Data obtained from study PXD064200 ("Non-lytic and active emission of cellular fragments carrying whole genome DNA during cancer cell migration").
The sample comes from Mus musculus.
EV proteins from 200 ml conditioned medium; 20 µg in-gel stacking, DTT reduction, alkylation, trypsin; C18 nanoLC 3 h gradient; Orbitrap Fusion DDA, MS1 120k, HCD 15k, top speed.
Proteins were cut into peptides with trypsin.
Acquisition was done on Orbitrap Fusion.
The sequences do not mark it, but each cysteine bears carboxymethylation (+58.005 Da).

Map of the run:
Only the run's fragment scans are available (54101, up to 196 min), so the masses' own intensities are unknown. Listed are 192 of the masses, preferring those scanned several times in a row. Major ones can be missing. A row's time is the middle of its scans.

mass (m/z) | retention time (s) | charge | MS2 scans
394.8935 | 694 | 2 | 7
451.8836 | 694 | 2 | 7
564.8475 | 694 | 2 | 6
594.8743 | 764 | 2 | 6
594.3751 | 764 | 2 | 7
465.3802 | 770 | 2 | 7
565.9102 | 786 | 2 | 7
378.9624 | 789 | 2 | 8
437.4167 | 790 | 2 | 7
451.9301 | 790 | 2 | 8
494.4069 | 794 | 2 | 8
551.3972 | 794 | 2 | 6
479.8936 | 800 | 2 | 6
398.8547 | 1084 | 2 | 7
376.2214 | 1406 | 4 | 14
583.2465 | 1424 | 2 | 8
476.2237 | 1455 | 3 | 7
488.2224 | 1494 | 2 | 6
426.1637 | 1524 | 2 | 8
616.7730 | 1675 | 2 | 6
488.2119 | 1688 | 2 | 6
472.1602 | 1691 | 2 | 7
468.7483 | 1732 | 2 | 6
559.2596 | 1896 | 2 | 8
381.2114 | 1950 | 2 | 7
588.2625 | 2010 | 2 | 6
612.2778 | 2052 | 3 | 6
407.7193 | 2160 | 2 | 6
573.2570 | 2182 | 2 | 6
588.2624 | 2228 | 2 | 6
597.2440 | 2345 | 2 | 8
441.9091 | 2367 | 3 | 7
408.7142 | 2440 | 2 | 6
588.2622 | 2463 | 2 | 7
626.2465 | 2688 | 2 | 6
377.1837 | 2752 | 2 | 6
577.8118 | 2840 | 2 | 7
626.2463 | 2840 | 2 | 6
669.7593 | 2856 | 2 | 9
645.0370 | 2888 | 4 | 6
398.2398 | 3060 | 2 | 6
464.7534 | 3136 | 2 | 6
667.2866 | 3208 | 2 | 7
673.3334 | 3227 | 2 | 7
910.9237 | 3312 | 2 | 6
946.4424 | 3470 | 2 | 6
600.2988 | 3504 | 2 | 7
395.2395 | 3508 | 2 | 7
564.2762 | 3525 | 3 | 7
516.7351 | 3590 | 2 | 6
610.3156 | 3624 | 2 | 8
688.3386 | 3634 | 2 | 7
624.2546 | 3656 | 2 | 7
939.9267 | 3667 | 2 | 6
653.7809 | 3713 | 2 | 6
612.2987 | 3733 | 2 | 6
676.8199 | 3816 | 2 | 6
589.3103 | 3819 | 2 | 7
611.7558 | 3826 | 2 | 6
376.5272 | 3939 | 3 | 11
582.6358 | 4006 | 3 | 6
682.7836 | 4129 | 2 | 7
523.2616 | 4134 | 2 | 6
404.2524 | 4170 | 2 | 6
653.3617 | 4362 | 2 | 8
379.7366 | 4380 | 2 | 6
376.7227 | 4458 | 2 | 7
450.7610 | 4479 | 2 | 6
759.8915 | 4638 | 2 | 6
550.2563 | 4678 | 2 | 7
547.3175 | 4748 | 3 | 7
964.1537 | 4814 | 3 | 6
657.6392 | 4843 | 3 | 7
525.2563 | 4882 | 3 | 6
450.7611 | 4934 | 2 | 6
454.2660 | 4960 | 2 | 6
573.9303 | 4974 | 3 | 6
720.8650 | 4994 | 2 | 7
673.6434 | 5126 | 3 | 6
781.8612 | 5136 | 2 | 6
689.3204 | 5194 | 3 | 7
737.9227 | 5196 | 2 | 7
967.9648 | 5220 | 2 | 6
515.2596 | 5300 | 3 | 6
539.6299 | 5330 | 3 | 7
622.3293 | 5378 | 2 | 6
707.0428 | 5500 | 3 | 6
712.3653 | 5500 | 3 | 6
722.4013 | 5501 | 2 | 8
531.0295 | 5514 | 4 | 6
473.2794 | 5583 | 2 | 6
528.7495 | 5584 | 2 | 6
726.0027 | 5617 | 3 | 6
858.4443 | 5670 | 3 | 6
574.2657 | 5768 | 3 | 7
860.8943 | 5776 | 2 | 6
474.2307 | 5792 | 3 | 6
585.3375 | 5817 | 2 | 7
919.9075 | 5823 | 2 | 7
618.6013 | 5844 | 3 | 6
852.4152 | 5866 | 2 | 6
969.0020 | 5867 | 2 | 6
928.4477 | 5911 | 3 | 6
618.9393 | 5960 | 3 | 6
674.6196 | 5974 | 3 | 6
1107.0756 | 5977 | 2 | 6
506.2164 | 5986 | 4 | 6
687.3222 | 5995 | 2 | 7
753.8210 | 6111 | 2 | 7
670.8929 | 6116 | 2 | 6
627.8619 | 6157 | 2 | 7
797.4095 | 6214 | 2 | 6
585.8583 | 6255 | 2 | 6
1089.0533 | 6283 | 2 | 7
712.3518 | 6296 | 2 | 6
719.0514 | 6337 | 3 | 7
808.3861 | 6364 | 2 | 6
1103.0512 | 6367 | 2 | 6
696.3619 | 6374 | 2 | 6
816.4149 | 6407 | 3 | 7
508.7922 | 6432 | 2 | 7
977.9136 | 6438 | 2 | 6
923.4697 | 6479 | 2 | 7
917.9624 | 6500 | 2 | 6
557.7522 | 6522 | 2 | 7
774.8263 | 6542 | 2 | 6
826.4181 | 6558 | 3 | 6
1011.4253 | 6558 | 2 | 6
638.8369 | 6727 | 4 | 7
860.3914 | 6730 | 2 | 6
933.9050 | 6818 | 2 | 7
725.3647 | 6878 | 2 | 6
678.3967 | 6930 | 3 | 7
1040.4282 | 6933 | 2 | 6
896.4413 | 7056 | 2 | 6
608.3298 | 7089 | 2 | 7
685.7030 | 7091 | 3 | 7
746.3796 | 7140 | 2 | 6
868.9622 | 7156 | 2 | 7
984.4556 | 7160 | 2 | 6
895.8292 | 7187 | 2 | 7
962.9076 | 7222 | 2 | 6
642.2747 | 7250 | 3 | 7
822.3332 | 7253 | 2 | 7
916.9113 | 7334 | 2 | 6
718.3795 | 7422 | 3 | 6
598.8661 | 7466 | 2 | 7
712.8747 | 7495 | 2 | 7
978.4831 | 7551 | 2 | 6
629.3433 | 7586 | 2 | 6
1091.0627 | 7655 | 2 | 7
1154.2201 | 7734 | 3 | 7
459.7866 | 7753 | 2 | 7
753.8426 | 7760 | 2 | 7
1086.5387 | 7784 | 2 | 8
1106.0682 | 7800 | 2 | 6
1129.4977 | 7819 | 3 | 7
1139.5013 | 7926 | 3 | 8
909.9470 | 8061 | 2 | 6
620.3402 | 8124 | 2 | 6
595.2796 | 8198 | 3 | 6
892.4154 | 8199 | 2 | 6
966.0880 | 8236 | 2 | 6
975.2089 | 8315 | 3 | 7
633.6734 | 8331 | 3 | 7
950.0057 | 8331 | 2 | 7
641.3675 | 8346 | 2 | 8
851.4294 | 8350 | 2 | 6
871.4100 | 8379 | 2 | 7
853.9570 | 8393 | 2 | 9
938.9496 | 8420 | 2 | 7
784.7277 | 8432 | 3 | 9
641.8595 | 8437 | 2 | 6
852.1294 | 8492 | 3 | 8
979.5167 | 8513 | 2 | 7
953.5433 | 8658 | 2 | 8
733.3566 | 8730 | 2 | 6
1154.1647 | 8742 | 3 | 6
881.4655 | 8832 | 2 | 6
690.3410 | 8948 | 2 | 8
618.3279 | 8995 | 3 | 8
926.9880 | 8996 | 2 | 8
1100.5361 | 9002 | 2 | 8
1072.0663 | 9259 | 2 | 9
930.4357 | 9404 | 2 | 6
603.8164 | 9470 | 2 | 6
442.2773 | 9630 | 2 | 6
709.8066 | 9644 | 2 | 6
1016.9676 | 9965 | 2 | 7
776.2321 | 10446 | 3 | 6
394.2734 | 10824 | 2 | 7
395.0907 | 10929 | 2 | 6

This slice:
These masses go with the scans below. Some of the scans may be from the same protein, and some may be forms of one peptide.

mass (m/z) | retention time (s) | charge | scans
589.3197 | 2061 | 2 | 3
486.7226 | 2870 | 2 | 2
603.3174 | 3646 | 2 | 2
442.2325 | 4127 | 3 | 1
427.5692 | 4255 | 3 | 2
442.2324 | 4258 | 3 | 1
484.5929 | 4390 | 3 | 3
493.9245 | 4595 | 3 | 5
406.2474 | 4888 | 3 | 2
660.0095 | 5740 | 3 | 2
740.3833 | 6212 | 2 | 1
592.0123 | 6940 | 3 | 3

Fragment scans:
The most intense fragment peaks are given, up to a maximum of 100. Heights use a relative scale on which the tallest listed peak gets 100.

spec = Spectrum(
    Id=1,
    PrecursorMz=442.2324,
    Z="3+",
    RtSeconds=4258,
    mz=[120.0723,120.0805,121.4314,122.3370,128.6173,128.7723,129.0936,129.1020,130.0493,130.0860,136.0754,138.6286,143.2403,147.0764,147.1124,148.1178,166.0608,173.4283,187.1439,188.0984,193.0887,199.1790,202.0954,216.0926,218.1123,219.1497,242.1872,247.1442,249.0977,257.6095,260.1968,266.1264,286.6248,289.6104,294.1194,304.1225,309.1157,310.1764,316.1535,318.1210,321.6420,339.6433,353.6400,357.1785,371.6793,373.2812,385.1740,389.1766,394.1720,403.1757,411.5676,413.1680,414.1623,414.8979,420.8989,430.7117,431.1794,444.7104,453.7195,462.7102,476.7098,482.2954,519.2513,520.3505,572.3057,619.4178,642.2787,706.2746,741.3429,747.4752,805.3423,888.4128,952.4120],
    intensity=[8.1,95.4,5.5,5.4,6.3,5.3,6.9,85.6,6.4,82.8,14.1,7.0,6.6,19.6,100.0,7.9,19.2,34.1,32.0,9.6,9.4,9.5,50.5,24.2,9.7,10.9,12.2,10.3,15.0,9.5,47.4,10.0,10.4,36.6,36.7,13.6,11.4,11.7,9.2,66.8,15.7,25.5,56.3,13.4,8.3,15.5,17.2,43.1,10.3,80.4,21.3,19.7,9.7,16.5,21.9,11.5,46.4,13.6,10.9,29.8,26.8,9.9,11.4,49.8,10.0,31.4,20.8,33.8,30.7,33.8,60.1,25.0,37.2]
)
Ranked matches:
  [Formyl]-HQHM[Oxidation]GAVFLLK - very likely, 90%
Annotated peaks:
- 120.0805: immonium F
- 129.1020: y1-H2O
- 130.0860: y1-NH3
- 147.1124: y1
- 148.1178: y1+i
- 166.0608: b1
- 187.1439: y3²⁺
- 216.0926: b3²⁺
- 219.1497: internal-VF-CO
- 242.1872: y2-H2O
- 247.1442: internal-VF
- 260.1968: y2
- 266.1264: a2
- 289.6104: b4²⁺
- 294.1194: b2
- 309.1157: b5-H2O²⁺
- 318.1210: b5²⁺
- 353.6400: b6²⁺
- 373.2812: y3
- 394.1720: b7-H2O²⁺
- 403.1757: b7²⁺
- 413.1680: b3-H2O
- 420.8989: precursor-CH4SO³⁺
- 431.1794: b3
- 476.7098: b8²⁺
- 520.3505: y4
- 619.4178: y5
- 642.2787: b6-CH4SO
- 706.2746: b6
- 741.3429: b7-CH4SO
- 747.4752: y7
- 805.3423: b7
- 888.4128: b8-CH4SO
- 952.4120: b8

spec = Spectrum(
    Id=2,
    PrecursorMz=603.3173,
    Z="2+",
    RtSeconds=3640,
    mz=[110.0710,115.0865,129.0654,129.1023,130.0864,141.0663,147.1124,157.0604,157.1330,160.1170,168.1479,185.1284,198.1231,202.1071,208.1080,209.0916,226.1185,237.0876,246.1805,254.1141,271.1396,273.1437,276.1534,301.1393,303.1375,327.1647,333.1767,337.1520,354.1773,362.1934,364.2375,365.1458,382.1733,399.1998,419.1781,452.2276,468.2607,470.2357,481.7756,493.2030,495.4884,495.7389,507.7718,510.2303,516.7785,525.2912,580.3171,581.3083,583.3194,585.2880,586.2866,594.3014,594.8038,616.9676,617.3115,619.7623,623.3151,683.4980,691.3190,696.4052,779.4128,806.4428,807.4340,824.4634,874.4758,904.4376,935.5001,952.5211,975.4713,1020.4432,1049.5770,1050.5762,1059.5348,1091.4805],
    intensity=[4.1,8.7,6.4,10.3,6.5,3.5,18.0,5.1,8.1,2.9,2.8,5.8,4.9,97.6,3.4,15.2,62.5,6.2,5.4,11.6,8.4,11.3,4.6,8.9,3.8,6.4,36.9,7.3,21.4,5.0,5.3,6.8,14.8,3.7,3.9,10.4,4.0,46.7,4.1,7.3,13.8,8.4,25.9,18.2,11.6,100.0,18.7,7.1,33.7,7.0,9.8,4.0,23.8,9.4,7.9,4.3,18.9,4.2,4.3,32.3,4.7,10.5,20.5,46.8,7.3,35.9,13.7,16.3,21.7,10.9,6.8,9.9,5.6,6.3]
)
Ranked matches:
  [Formyl]-QPQQIIHGEK - very likely, 90%
Annotated peaks:
- 110.0710: immonium H
- 129.0654: a1
- 129.1023: y1-H2O
- 130.0864: y1-NH3
- 147.1124: y1
- 157.0604: b1
- 226.1185: a2
- 237.0876: b2-NH3
- 254.1141: b2
- 276.1534: y2
- 333.1767: y3
- 354.1773: a3
- 364.2375: internal-IIH
- 365.1458: b3-NH3
- 382.1733: b3
- 452.2276: y4-H2O
- 470.2357: y4
- 493.2030: b4-NH3
- 510.2303: b4
- 516.7785: y9-NH3²⁺
- 525.2912: y9²⁺
- 583.3194: y5
- 594.8038: precursor-NH3²⁺
- 623.3151: b5
- 696.4052: y6
- 807.4340: y7-NH3
- 824.4634: y7
- 935.5001: y8-NH3
- 952.5211: y8
- 1049.5770: y9

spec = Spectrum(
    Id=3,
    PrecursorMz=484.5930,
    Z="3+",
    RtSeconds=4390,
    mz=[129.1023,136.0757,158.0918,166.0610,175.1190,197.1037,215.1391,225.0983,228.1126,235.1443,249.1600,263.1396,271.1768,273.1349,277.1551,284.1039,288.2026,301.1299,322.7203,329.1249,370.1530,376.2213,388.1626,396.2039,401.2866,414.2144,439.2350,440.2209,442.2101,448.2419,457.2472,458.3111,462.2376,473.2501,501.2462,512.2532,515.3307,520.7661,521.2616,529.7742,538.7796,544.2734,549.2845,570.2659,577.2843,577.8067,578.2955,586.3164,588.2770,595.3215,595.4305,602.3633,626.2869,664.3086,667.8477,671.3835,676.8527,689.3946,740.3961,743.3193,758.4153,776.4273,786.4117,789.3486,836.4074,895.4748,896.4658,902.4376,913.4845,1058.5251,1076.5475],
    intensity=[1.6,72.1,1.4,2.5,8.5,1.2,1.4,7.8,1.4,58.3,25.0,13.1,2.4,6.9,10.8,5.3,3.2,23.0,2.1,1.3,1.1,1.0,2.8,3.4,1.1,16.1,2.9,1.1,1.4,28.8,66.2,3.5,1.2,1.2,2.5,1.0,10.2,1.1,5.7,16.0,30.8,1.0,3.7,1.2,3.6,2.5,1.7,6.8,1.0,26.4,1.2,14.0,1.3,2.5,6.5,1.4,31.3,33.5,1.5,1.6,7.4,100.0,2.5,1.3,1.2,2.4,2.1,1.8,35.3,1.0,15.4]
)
Ranked matches:
  VYIYHSSSGGLLR - near certain, 99%
Annotated peaks:
- 136.0757: immonium Y
- 158.0918: y1-NH3
- 175.1190: y1
- 197.1037: internal-HS-CO
- 225.0983: internal-HS
- 235.1443: a2
- 249.1600: internal-YI-CO
- 263.1396: b2
- 271.1768: y2-NH3
- 273.1349: internal-YH-CO
- 277.1551: internal-YI
- 288.2026: y2
- 301.1299: internal-YH
- 370.1530: internal-YHS-H2O
- 376.2213: b3
- 388.1626: internal-YHS
- 401.2866: y3
- 414.2144: internal-IYH
- 440.2209: internal-YIY
- 448.2419: y9-H2O²⁺
- 457.2472: y9²⁺
- 458.3111: y4
- 501.2462: internal-IYHS
- 515.3307: y5
- 529.7742: y10-H2O²⁺
- 538.7796: y10²⁺
- 586.3164: y11-H2O²⁺
- 595.3215: y11²⁺
- 602.3633: y6
- 667.8477: y12-H2O²⁺
- 671.3835: y7-H2O
- 676.8527: y12²⁺
- 689.3946: y7
- 758.4153: y8-H2O
- 776.4273: y8
- 895.4748: y9-H2O
- 896.4658: y9-NH3
- 913.4845: y9
- 1076.5475: y10

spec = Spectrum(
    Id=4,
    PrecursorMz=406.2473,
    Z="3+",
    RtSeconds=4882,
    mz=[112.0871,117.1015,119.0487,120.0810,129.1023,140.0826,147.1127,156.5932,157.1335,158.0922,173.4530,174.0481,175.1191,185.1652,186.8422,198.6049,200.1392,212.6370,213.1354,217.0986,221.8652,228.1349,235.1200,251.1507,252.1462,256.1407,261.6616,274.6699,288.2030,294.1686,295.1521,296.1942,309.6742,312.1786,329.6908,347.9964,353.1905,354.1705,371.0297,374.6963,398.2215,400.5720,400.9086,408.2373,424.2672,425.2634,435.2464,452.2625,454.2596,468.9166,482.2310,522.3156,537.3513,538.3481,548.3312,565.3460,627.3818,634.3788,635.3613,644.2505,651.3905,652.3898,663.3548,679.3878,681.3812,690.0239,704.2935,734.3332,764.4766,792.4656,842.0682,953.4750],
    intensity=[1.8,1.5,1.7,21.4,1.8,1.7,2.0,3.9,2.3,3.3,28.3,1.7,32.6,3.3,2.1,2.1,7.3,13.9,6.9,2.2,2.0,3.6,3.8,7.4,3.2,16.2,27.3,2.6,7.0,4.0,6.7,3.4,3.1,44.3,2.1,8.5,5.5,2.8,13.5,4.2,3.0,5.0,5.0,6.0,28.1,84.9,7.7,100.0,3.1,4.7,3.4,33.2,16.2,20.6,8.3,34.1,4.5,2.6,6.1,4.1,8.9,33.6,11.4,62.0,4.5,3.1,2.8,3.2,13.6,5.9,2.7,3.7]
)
Ranked matches:
  [Formyl]-ARPVINILHR - very likely, 85%
  something else - long shot, 15%
Annotated peaks:
- 112.0871: immonium R-NH3
- 156.5932: y2²⁺
- 158.0922: y1-NH3
- 175.1191: y1
- 200.1392: internal-IN-CO
- 213.1354: y3²⁺
- 228.1349: internal-IN
- 251.1507: internal-LH
- 256.1407: b2
- 294.1686: y2-H2O
- 295.1521: y2-NH3
- 312.1786: y2
- 353.1905: b3
- 400.5720: precursor-NH3³⁺
- 400.9086: precursor-NH3³⁺+i
- 408.2373: y3-NH3
- 424.2672: y7-NH3²⁺
- 425.2634: y3
- 452.2625: b4
- 537.3513: a5
- 538.3481: y4
- 565.3460: b5
- 635.3613: y5-NH3
- 651.3905: a6
- 652.3898: y5
- 679.3878: b6
- 764.4766: a7
- 792.4656: b7

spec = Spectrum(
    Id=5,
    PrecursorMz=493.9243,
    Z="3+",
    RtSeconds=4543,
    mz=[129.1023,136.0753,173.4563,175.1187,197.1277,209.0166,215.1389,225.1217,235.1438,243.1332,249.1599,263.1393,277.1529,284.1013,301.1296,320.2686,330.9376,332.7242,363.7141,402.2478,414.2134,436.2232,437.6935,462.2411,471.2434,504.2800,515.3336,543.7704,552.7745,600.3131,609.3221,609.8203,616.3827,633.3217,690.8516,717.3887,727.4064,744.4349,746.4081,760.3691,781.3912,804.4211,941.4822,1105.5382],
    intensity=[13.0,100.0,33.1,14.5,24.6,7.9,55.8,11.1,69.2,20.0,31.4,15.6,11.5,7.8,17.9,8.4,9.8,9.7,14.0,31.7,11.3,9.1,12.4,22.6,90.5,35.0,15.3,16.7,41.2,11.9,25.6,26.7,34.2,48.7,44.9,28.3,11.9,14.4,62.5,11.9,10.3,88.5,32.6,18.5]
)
Ranked matches:
  VYIYHSSS[Formyl]GGLLR - toss-up, 45%
  VYIYHSS[Formyl]SGGLLR - toss-up, 40%
The peaks do not settle the modification site.
Annotated peaks (top candidate):
- 136.0753: immonium Y
- 175.1187: y1
- 235.1438: a2
- 249.1599: internal-YI-CO
- 263.1393: b2
- 277.1529: internal-YI
- 301.1296: internal-YH
- 414.2134: internal-IYH
- 462.2411: y9-H2O²⁺
- 471.2434: y9²⁺
- 515.3336: y5
- 543.7704: y10-H2O²⁺
- 552.7745: y10²⁺
- 600.3131: y11-H2O²⁺
- 609.3221: y11²⁺
- 609.8203: y11²⁺+i
- 690.8516: y12²⁺
- 717.3887: y7
- 804.4211: y8
- 941.4822: y9

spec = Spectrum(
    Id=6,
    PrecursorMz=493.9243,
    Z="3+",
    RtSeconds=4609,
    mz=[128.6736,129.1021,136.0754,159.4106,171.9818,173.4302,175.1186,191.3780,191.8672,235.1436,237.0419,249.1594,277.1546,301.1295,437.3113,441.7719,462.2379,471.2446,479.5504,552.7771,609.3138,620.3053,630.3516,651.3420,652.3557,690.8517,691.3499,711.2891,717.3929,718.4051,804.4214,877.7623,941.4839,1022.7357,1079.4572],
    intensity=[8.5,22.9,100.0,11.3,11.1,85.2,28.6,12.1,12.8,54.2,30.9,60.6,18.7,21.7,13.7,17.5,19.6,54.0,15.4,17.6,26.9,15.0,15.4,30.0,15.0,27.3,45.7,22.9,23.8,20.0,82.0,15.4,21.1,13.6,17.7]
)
Against scan 3, this peptide measures about 27.99 Da heavier. Shared peaks include scan 3's y1. Shifted by that mass, divided by the ion's charge: scan 3's y6 to 630.3516, y7 to 717.3929, y8 to 804.4214, y9 to 941.4839, y9²⁺ to 471.2446.
Ranked matches:
  VYIYHSSS[Formyl]GGLLR - likely, 80%
  something else - long shot, 20%
Annotated peaks:
- 136.0754: immonium Y
- 175.1186: y1
- 235.1436: a2
- 249.1594: internal-YI-CO
- 277.1546: internal-YI
- 301.1295: internal-YH
- 462.2379: y9-H2O²⁺
- 471.2446: y9²⁺
- 552.7771: y10²⁺
- 609.3138: y11²⁺
- 630.3516: y6
- 690.8517: y12²⁺
- 691.3499: y12²⁺+i
- 717.3929: y7
- 804.4214: y8
- 941.4839: y9

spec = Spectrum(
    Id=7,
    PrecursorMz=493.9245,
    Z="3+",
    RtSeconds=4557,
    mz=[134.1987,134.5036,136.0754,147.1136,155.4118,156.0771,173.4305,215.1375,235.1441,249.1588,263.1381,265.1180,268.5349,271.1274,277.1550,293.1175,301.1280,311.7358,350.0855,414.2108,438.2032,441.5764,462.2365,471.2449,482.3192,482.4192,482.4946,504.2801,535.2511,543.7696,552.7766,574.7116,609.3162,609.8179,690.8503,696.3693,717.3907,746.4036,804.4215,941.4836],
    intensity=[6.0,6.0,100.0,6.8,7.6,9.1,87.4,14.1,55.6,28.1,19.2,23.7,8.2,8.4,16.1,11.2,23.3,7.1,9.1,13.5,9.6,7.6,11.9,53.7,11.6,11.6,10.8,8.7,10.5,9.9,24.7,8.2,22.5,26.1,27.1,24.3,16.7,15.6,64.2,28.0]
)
Ranked matches:
  VYIYHSSS[Formyl]GGLLR - toss-up, 45%
  VYIYHSS[Formyl]SGGLLR - toss-up, 40%
  something else - long shot, 15%
The peaks do not settle the modification site.
Annotated peaks (top candidate):
- 136.0754: immonium Y
- 235.1441: a2
- 249.1588: internal-YI-CO
- 263.1381: b2
- 277.1550: internal-YI
- 301.1280: internal-YH
- 462.2365: y9-H2O²⁺
- 471.2449: y9²⁺
- 543.7696: y10-H2O²⁺
- 552.7766: y10²⁺
- 609.3162: y11²⁺
- 609.8179: y11²⁺+i
- 690.8503: y12²⁺
- 717.3907: y7
- 804.4215: y8
- 941.4836: y9

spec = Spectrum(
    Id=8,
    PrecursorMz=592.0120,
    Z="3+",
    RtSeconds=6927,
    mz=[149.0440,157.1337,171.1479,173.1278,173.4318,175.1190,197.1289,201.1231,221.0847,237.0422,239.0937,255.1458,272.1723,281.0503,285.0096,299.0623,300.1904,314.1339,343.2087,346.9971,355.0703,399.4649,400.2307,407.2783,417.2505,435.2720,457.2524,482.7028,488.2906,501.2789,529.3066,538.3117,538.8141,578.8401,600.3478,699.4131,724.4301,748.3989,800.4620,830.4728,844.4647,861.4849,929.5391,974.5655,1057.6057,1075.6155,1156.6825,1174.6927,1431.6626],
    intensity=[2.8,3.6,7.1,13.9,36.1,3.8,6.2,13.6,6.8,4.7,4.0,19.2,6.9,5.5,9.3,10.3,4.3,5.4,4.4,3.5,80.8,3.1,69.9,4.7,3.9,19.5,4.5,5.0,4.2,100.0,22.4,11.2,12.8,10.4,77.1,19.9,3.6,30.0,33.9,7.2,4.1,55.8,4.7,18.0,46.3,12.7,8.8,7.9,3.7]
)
Ranked matches:
  AILHPTDIITVVTGAPR - near certain, 99%
Annotated peaks:
- 157.1337: a2
- 173.1278: internal-TV-CO
- 175.1190: y1
- 201.1231: internal-TV
- 255.1458: y2-NH3
- 272.1723: y2
- 300.1904: internal-TVV
- 314.1339: internal-PTD
- 343.2087: y3
- 400.2307: y4
- 407.2783: a4
- 435.2720: b4
- 501.2789: y5
- 529.3066: b10-H2O²⁺
- 538.3117: b10²⁺
- 538.8141: b10²⁺+i
- 578.8401: b11-H2O²⁺
- 600.3478: y6
- 699.4131: y7
- 748.3989: b7
- 800.4620: y8
- 861.4849: b8
- 974.5655: b9
- 1057.6057: b10-H2O
- 1075.6155: b10
- 1156.6825: b11-H2O
- 1174.6927: b11

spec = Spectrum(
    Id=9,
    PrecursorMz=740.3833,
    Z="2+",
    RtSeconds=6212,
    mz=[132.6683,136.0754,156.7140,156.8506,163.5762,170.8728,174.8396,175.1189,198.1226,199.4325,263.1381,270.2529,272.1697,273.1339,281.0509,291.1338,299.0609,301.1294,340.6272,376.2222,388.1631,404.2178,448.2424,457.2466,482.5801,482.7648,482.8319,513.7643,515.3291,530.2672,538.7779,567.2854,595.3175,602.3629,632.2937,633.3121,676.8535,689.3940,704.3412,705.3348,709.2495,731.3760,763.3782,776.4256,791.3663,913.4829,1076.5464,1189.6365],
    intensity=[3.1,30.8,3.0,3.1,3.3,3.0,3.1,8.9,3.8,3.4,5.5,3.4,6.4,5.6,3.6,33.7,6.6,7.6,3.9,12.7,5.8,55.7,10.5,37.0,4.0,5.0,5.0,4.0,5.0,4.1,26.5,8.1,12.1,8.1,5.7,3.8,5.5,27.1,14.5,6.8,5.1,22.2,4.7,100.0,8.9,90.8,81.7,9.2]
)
Relative to scan 3, the neutral mass is about 27.99 Da heavier. Shared peaks include that scan's y7, y8, y9, y9²⁺, y10, y10²⁺, y11²⁺ and y12²⁺. Shifted by that mass: that scan's b2 to 291.1338, b3 to 404.2178.
Ranked matches:
  [Formyl]-VYIYHSSSGGLLR - very likely, 90%
Annotated peaks:
- 136.0754: immonium Y
- 175.1189: y1
- 263.1381: a2
- 273.1339: internal-YH-CO
- 291.1338: b2
- 301.1294: internal-YH
- 376.2222: a3
- 388.1631: internal-YHS
- 404.2178: b3
- 448.2424: y9-H2O²⁺
- 457.2466: y9²⁺
- 515.3291: y5
- 530.2672: y10-NH3²⁺
- 538.7779: y10²⁺
- 567.2854: b4
- 595.3175: y11²⁺
- 602.3629: y6
- 676.8535: y12²⁺
- 689.3940: y7
- 704.3412: b5
- 731.3760: precursor-H2O²⁺
- 763.3782: a6
- 776.4256: y8
- 791.3663: b6
- 913.4829: y9
- 1076.5464: y10
- 1189.6365: y11

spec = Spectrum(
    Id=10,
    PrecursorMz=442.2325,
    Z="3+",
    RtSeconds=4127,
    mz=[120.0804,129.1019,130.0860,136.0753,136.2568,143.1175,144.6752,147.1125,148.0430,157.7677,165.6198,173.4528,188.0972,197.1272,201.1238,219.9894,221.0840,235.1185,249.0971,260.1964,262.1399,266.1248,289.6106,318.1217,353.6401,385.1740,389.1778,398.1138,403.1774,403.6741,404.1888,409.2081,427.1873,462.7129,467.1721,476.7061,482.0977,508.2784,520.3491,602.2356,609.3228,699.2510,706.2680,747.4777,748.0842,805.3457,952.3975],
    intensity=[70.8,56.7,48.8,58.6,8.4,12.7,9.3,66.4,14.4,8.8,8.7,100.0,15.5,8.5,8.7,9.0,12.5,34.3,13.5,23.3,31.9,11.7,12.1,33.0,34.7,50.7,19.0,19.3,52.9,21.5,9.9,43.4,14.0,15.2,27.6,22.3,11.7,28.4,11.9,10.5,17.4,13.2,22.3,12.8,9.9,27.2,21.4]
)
Ranked matches: unassigned

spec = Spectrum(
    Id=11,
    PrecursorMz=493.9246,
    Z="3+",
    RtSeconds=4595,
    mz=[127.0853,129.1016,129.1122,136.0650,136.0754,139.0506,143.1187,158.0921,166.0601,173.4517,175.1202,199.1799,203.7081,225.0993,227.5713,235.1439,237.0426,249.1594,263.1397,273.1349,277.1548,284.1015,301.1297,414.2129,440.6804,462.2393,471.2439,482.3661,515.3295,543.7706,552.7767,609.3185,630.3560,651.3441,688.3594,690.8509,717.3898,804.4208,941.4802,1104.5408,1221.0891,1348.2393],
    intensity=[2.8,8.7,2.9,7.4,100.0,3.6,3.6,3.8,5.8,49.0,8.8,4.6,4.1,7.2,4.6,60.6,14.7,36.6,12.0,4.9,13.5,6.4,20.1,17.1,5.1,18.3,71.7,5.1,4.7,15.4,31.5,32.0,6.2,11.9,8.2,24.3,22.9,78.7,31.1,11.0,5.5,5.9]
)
Relative to scan 3, the neutral mass is about 27.99 Da heavier. Shared peaks include scan 3's b2, y1 and y5. Shifted by that mass, divided by the ion's charge: that scan's y6 to 630.3560, y7 to 717.3898, y8 to 804.4208, y9 to 941.4802, y9²⁺ to 471.2439.
Ranked matches:
  VYIYHSSS[Formyl]GGLLR - very likely, 90%
Annotated peaks:
- 129.1122: immonium R
- 136.0754: immonium Y
- 158.0921: y1-NH3
- 175.1202: y1
- 225.0993: internal-HS
- 235.1439: a2
- 249.1594: internal-YI-CO
- 263.1397: b2
- 273.1349: internal-YH-CO
- 277.1548: internal-YI
- 301.1297: internal-YH
- 414.2129: internal-IYH
- 462.2393: y9-H2O²⁺
- 471.2439: y9²⁺
- 515.3295: y5
- 543.7706: y10-H2O²⁺
- 552.7767: y10²⁺
- 609.3185: y11²⁺
- 630.3560: y6
- 690.8509: y12²⁺
- 717.3898: y7
- 804.4208: y8
- 941.4802: y9
- 1104.5408: y10

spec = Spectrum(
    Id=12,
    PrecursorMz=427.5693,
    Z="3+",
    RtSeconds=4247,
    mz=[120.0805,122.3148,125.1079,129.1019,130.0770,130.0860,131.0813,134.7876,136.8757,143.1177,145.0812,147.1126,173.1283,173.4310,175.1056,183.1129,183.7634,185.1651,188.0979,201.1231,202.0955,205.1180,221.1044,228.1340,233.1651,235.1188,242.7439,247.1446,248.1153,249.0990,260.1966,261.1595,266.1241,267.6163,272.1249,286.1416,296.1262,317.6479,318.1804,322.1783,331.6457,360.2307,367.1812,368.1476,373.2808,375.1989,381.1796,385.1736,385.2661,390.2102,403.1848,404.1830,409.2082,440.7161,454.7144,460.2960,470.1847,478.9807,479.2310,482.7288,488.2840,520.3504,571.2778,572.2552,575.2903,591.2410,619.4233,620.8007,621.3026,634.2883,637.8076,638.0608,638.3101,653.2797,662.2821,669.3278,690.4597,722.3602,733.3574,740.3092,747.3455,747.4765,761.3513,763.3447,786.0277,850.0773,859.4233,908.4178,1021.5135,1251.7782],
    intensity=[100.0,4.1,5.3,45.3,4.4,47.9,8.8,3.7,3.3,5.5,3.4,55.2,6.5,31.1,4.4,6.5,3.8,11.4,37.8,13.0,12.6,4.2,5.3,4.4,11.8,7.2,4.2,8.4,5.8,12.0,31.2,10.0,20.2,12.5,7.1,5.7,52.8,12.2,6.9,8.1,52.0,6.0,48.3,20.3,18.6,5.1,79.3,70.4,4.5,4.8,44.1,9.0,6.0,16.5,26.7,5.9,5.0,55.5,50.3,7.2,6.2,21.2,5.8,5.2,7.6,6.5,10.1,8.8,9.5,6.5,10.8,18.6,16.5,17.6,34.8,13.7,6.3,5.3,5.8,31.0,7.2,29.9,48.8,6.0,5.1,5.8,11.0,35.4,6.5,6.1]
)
Relative to scan 1, the neutral mass is about 43.99 Da lighter. Shared peaks include scan 1's y1, y2, y3, y4, y5 and y7. Shifted by that mass, divided by the ion's charge: that scan's b4²⁺ to 267.6163, b5²⁺ to 296.1262, b6 to 662.2821, b6²⁺ to 331.6457, b7 to 761.3513.
Ranked matches:
  HQHMGAVFLLK - near certain, 99%
Annotated peaks:
- 120.0805: immonium F
- 129.1019: y1-H2O
- 130.0860: y1-NH3
- 147.1126: y1
- 202.0955: b3²⁺
- 228.1340: internal-GAV
- 233.1651: internal-FL-CO
- 247.1446: internal-VF
- 248.1153: b2-H2O
- 249.0990: b2-NH3
- 260.1966: y2
- 261.1595: internal-FL
- 266.1241: b2
- 267.6163: b4²⁺
- 296.1262: b5²⁺
- 318.1804: internal-AVF
- 331.6457: b6²⁺
- 360.2307: internal-VFL
- 373.2808: y3
- 381.1796: b7²⁺
- 385.1736: b3-H2O
- 403.1848: b3
- 454.7144: b8²⁺
- 520.3504: y4
- 591.2410: b5
- 619.4233: y5
- 634.2883: a6
- 662.2821: b6
- 690.4597: y6
- 733.3574: a7
- 747.4765: y7
- 761.3513: b7
- 908.4178: b8
- 1021.5135: b9

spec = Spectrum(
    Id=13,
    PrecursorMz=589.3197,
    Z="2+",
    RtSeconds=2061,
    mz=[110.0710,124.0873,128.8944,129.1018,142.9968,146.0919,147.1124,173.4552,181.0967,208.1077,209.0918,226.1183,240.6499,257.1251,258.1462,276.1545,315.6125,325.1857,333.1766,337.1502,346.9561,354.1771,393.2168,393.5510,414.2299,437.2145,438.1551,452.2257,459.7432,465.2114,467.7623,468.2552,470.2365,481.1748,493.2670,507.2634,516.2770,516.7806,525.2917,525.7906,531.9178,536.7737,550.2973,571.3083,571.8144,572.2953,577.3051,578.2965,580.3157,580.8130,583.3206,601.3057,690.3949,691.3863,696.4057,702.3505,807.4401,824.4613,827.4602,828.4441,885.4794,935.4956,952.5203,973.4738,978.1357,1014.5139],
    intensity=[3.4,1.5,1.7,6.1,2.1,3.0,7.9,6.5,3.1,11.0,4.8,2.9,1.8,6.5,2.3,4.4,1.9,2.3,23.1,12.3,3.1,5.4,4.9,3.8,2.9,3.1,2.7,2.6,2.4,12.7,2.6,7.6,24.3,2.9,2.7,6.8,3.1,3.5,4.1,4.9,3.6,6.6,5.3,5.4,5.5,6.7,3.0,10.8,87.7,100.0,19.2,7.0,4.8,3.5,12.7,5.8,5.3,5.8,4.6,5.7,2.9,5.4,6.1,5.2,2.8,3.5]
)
Compared with scan 2, the neutral mass is about 28.00 Da lighter. Recurring here: that scan's y2, y3, y4, y5, y6, y7, y8 and y9²⁺. Moved by the same mass: that scan's b2 to 226.1183, b3 to 354.1771.
Ranked matches:
  QPQQIIHGEK - near certain, 99%
Annotated peaks:
- 110.0710: immonium H
- 129.1018: y1-H2O
- 147.1124: y1
- 208.1077: b2-H2O
- 209.0918: b2-NH3
- 226.1183: b2
- 257.1251: internal-QQ
- 258.1462: y2-H2O
- 276.1545: y2
- 333.1766: y3
- 337.1502: b3-NH3
- 354.1771: b3
- 414.2299: b7-H2O²⁺
- 437.2145: internal-IHGE
- 452.2257: y4-H2O
- 465.2114: b4-NH3
- 467.7623: y8-H2O²⁺
- 468.2552: y8-NH3²⁺
- 470.2365: y4
- 507.2634: b9-H2O²⁺
- 516.7806: y9-NH3²⁺
- 525.2917: y9²⁺
- 525.7906: y9²⁺+i
- 577.3051: b5-H2O
- 578.2965: b5-NH3
- 580.3157: precursor-H2O²⁺
- 580.8130: precursor-NH3²⁺
- 583.3206: y5
- 690.3949: b6-H2O
- 691.3863: b6-NH3
- 696.4057: y6
- 807.4401: y7-NH3
- 824.4613: y7
- 827.4602: b7-H2O
- 828.4441: b7-NH3
- 935.4956: y8-NH3
- 952.5203: y8

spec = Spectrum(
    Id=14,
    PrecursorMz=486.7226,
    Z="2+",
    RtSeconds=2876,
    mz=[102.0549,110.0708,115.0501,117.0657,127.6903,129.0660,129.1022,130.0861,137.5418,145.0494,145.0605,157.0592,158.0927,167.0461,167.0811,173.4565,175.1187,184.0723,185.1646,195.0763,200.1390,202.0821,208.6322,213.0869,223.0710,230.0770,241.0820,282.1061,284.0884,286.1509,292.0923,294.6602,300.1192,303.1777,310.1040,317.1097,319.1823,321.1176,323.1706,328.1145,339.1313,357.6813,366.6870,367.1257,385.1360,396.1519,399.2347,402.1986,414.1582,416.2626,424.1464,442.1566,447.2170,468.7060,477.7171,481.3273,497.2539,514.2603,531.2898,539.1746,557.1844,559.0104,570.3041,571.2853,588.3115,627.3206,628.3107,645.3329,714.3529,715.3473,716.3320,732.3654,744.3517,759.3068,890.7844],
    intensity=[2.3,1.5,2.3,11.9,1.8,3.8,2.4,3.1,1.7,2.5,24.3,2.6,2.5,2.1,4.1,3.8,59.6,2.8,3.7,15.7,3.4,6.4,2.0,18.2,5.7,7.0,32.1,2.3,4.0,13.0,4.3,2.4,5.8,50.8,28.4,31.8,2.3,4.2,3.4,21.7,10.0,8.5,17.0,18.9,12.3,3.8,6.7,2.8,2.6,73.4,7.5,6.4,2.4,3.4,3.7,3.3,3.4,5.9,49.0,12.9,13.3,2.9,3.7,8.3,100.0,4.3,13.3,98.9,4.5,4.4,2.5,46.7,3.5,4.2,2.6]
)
Ranked matches:
  [Gln->pyro-Glu]-QESGGDLQR - near certain, 99%
Annotated peaks:
- 102.0549: immonium E
- 115.0501: internal-GG
- 117.0657: internal-SG-CO
- 145.0605: internal-SG
- 158.0927: y1-NH3
- 175.1187: y1
- 184.0723: internal-SGG-H2O
- 202.0821: internal-SGG
- 213.0869: a2
- 223.0710: b2-H2O
- 230.0770: internal-GGD
- 241.0820: b2
- 286.1509: y2-NH3
- 294.6602: y5²⁺
- 300.1192: a3
- 303.1777: y2
- 310.1040: b3-H2O
- 317.1097: internal-SGGD
- 323.1706: y6²⁺
- 328.1145: b3
- 357.6813: y7-H2O²⁺
- 366.6870: y7²⁺
- 367.1257: b4-H2O
- 385.1360: b4
- 399.2347: y3-NH3
- 416.2626: y3
- 424.1464: b5-H2O
- 442.1566: b5
- 477.7171: precursor-H2O²⁺
- 514.2603: y4-NH3
- 531.2898: y4
- 539.1746: b6-H2O
- 557.1844: b6
- 570.3041: y5-H2O
- 571.2853: y5-NH3
- 588.3115: y5
- 627.3206: y6-H2O
- 628.3107: y6-NH3
- 645.3329: y6
- 714.3529: y7-H2O
- 732.3654: y7

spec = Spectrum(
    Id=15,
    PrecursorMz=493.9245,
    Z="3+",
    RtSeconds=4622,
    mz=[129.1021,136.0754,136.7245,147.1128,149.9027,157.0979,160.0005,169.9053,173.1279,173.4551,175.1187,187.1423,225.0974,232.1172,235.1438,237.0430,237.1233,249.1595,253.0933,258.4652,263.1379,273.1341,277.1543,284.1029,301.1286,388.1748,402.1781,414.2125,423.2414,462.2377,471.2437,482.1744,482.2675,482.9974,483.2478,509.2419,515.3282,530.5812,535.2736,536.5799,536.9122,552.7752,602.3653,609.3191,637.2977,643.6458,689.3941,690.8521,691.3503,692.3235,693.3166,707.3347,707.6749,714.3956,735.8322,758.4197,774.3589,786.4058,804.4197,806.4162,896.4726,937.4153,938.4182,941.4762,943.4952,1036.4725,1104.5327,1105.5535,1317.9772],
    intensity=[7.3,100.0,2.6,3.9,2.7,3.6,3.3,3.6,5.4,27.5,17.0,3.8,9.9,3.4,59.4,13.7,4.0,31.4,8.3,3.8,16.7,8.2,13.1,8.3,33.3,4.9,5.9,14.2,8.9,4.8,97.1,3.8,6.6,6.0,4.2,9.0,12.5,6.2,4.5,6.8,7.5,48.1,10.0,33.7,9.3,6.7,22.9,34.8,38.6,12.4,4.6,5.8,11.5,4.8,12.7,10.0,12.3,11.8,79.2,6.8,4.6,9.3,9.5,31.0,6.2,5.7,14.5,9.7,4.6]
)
The same precursor as scan 11 and at about the same time. A modification may sit on another residue here, which would move the fragments between the two sites. Recurring here: scan 11's y5, y8, y9, y9²⁺, y10, y10²⁺, y11²⁺ and y12²⁺.
Ranked matches:
  VYIYHS[Formyl]SSGGLLR - very likely, 90%
Annotated peaks:
- 136.0754: immonium Y
- 175.1187: y1
- 225.0974: internal-HS[Formyl]-CO
- 235.1438: a2
- 249.1595: internal-YI-CO
- 253.0933: internal-HS[Formyl]
- 263.1379: b2
- 273.1341: internal-YH-CO
- 277.1543: internal-YI
- 301.1286: internal-YH
- 414.2125: internal-IYH
- 462.2377: y9-H2O²⁺
- 471.2437: y9²⁺
- 515.3282: y5
- 552.7752: y10²⁺
- 602.3653: y6
- 609.3191: y11²⁺
- 689.3941: y7
- 690.8521: y12²⁺
- 691.3503: y12²⁺+i
- 786.4058: y8-H2O
- 804.4197: y8
- 941.4762: y9
- 1104.5327: y10

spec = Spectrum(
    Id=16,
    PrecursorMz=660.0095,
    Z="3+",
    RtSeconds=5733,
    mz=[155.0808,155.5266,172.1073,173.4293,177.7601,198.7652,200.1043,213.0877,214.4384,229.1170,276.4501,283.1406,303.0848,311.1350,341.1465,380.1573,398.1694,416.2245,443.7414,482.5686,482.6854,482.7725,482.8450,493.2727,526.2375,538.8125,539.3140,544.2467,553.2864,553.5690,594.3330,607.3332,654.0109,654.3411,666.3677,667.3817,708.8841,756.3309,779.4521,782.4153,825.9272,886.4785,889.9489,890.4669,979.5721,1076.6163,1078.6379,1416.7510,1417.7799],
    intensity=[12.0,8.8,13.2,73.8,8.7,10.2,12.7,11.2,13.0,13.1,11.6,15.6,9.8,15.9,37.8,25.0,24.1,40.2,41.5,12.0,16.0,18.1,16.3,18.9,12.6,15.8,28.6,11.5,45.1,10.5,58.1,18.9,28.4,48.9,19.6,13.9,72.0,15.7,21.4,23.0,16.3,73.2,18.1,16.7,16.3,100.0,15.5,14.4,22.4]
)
Ranked matches:
  QAGASFPDQPSLLLHGPSR - near certain, 99%
Annotated peaks:
- 155.0808: internal-GP
- 172.1073: a2
- 200.1043: b2
- 213.0877: internal-PD
- 311.1350: b4-NH3
- 341.1465: internal-PDQ
- 398.1694: b5-NH3
- 416.2245: y4
- 538.8125: y10²⁺
- 544.2467: b6-H2O
- 553.2864: y5
- 594.3330: y11-NH3²⁺
- 654.0109: precursor-H2O³⁺
- 654.3411: precursor-NH3³⁺
- 666.3677: y6
- 708.8841: y13²⁺
- 756.3309: b8-H2O
- 779.4521: y7
- 782.4153: y14²⁺
- 825.9272: y15²⁺
- 889.9489: y17²⁺
- 979.5721: y9
- 1076.6163: y10
- 1416.7510: y13

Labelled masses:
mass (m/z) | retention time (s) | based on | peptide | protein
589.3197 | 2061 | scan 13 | QPQQIIHGEK | Itga3
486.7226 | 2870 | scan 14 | [Gln->pyro-Glu]-QESGGDLQR | Itga3
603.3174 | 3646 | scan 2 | [Formyl]-QPQQIIHGEK | Itga3
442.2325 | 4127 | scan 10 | unlabelled | -
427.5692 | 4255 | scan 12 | HQHMGAVFLLK | Itga3
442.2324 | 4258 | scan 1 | [Formyl]-HQHM[Oxidation]GAVFLLK | Itga3
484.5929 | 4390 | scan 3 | VYIYHSSSGGLLR | Itga3
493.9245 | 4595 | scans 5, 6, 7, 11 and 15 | VYIYHS[Formyl]SSGGLLR | Itga3
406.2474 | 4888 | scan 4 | [Formyl]-ARPVINILHR | Itga3
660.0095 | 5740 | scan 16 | QAGASFPDQPSLLLHGPSR | Itga3
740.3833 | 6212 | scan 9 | [Formyl]-VYIYHSSSGGLLR | Itga3
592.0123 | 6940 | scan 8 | AILHPTDIITVVTGAPR | Itga3

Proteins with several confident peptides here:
- Scans 1, 2, 3, 4, 5, 7, 8, 9, 11, 12, 13, 14, 15 and 16: 7 peptides of Integrin alpha-3 (Itga3, Q62470). These scans cover residues 259-295, 349-367, 400-422 and 463-472 of its 1053 residues. Scan 6 may belong here too.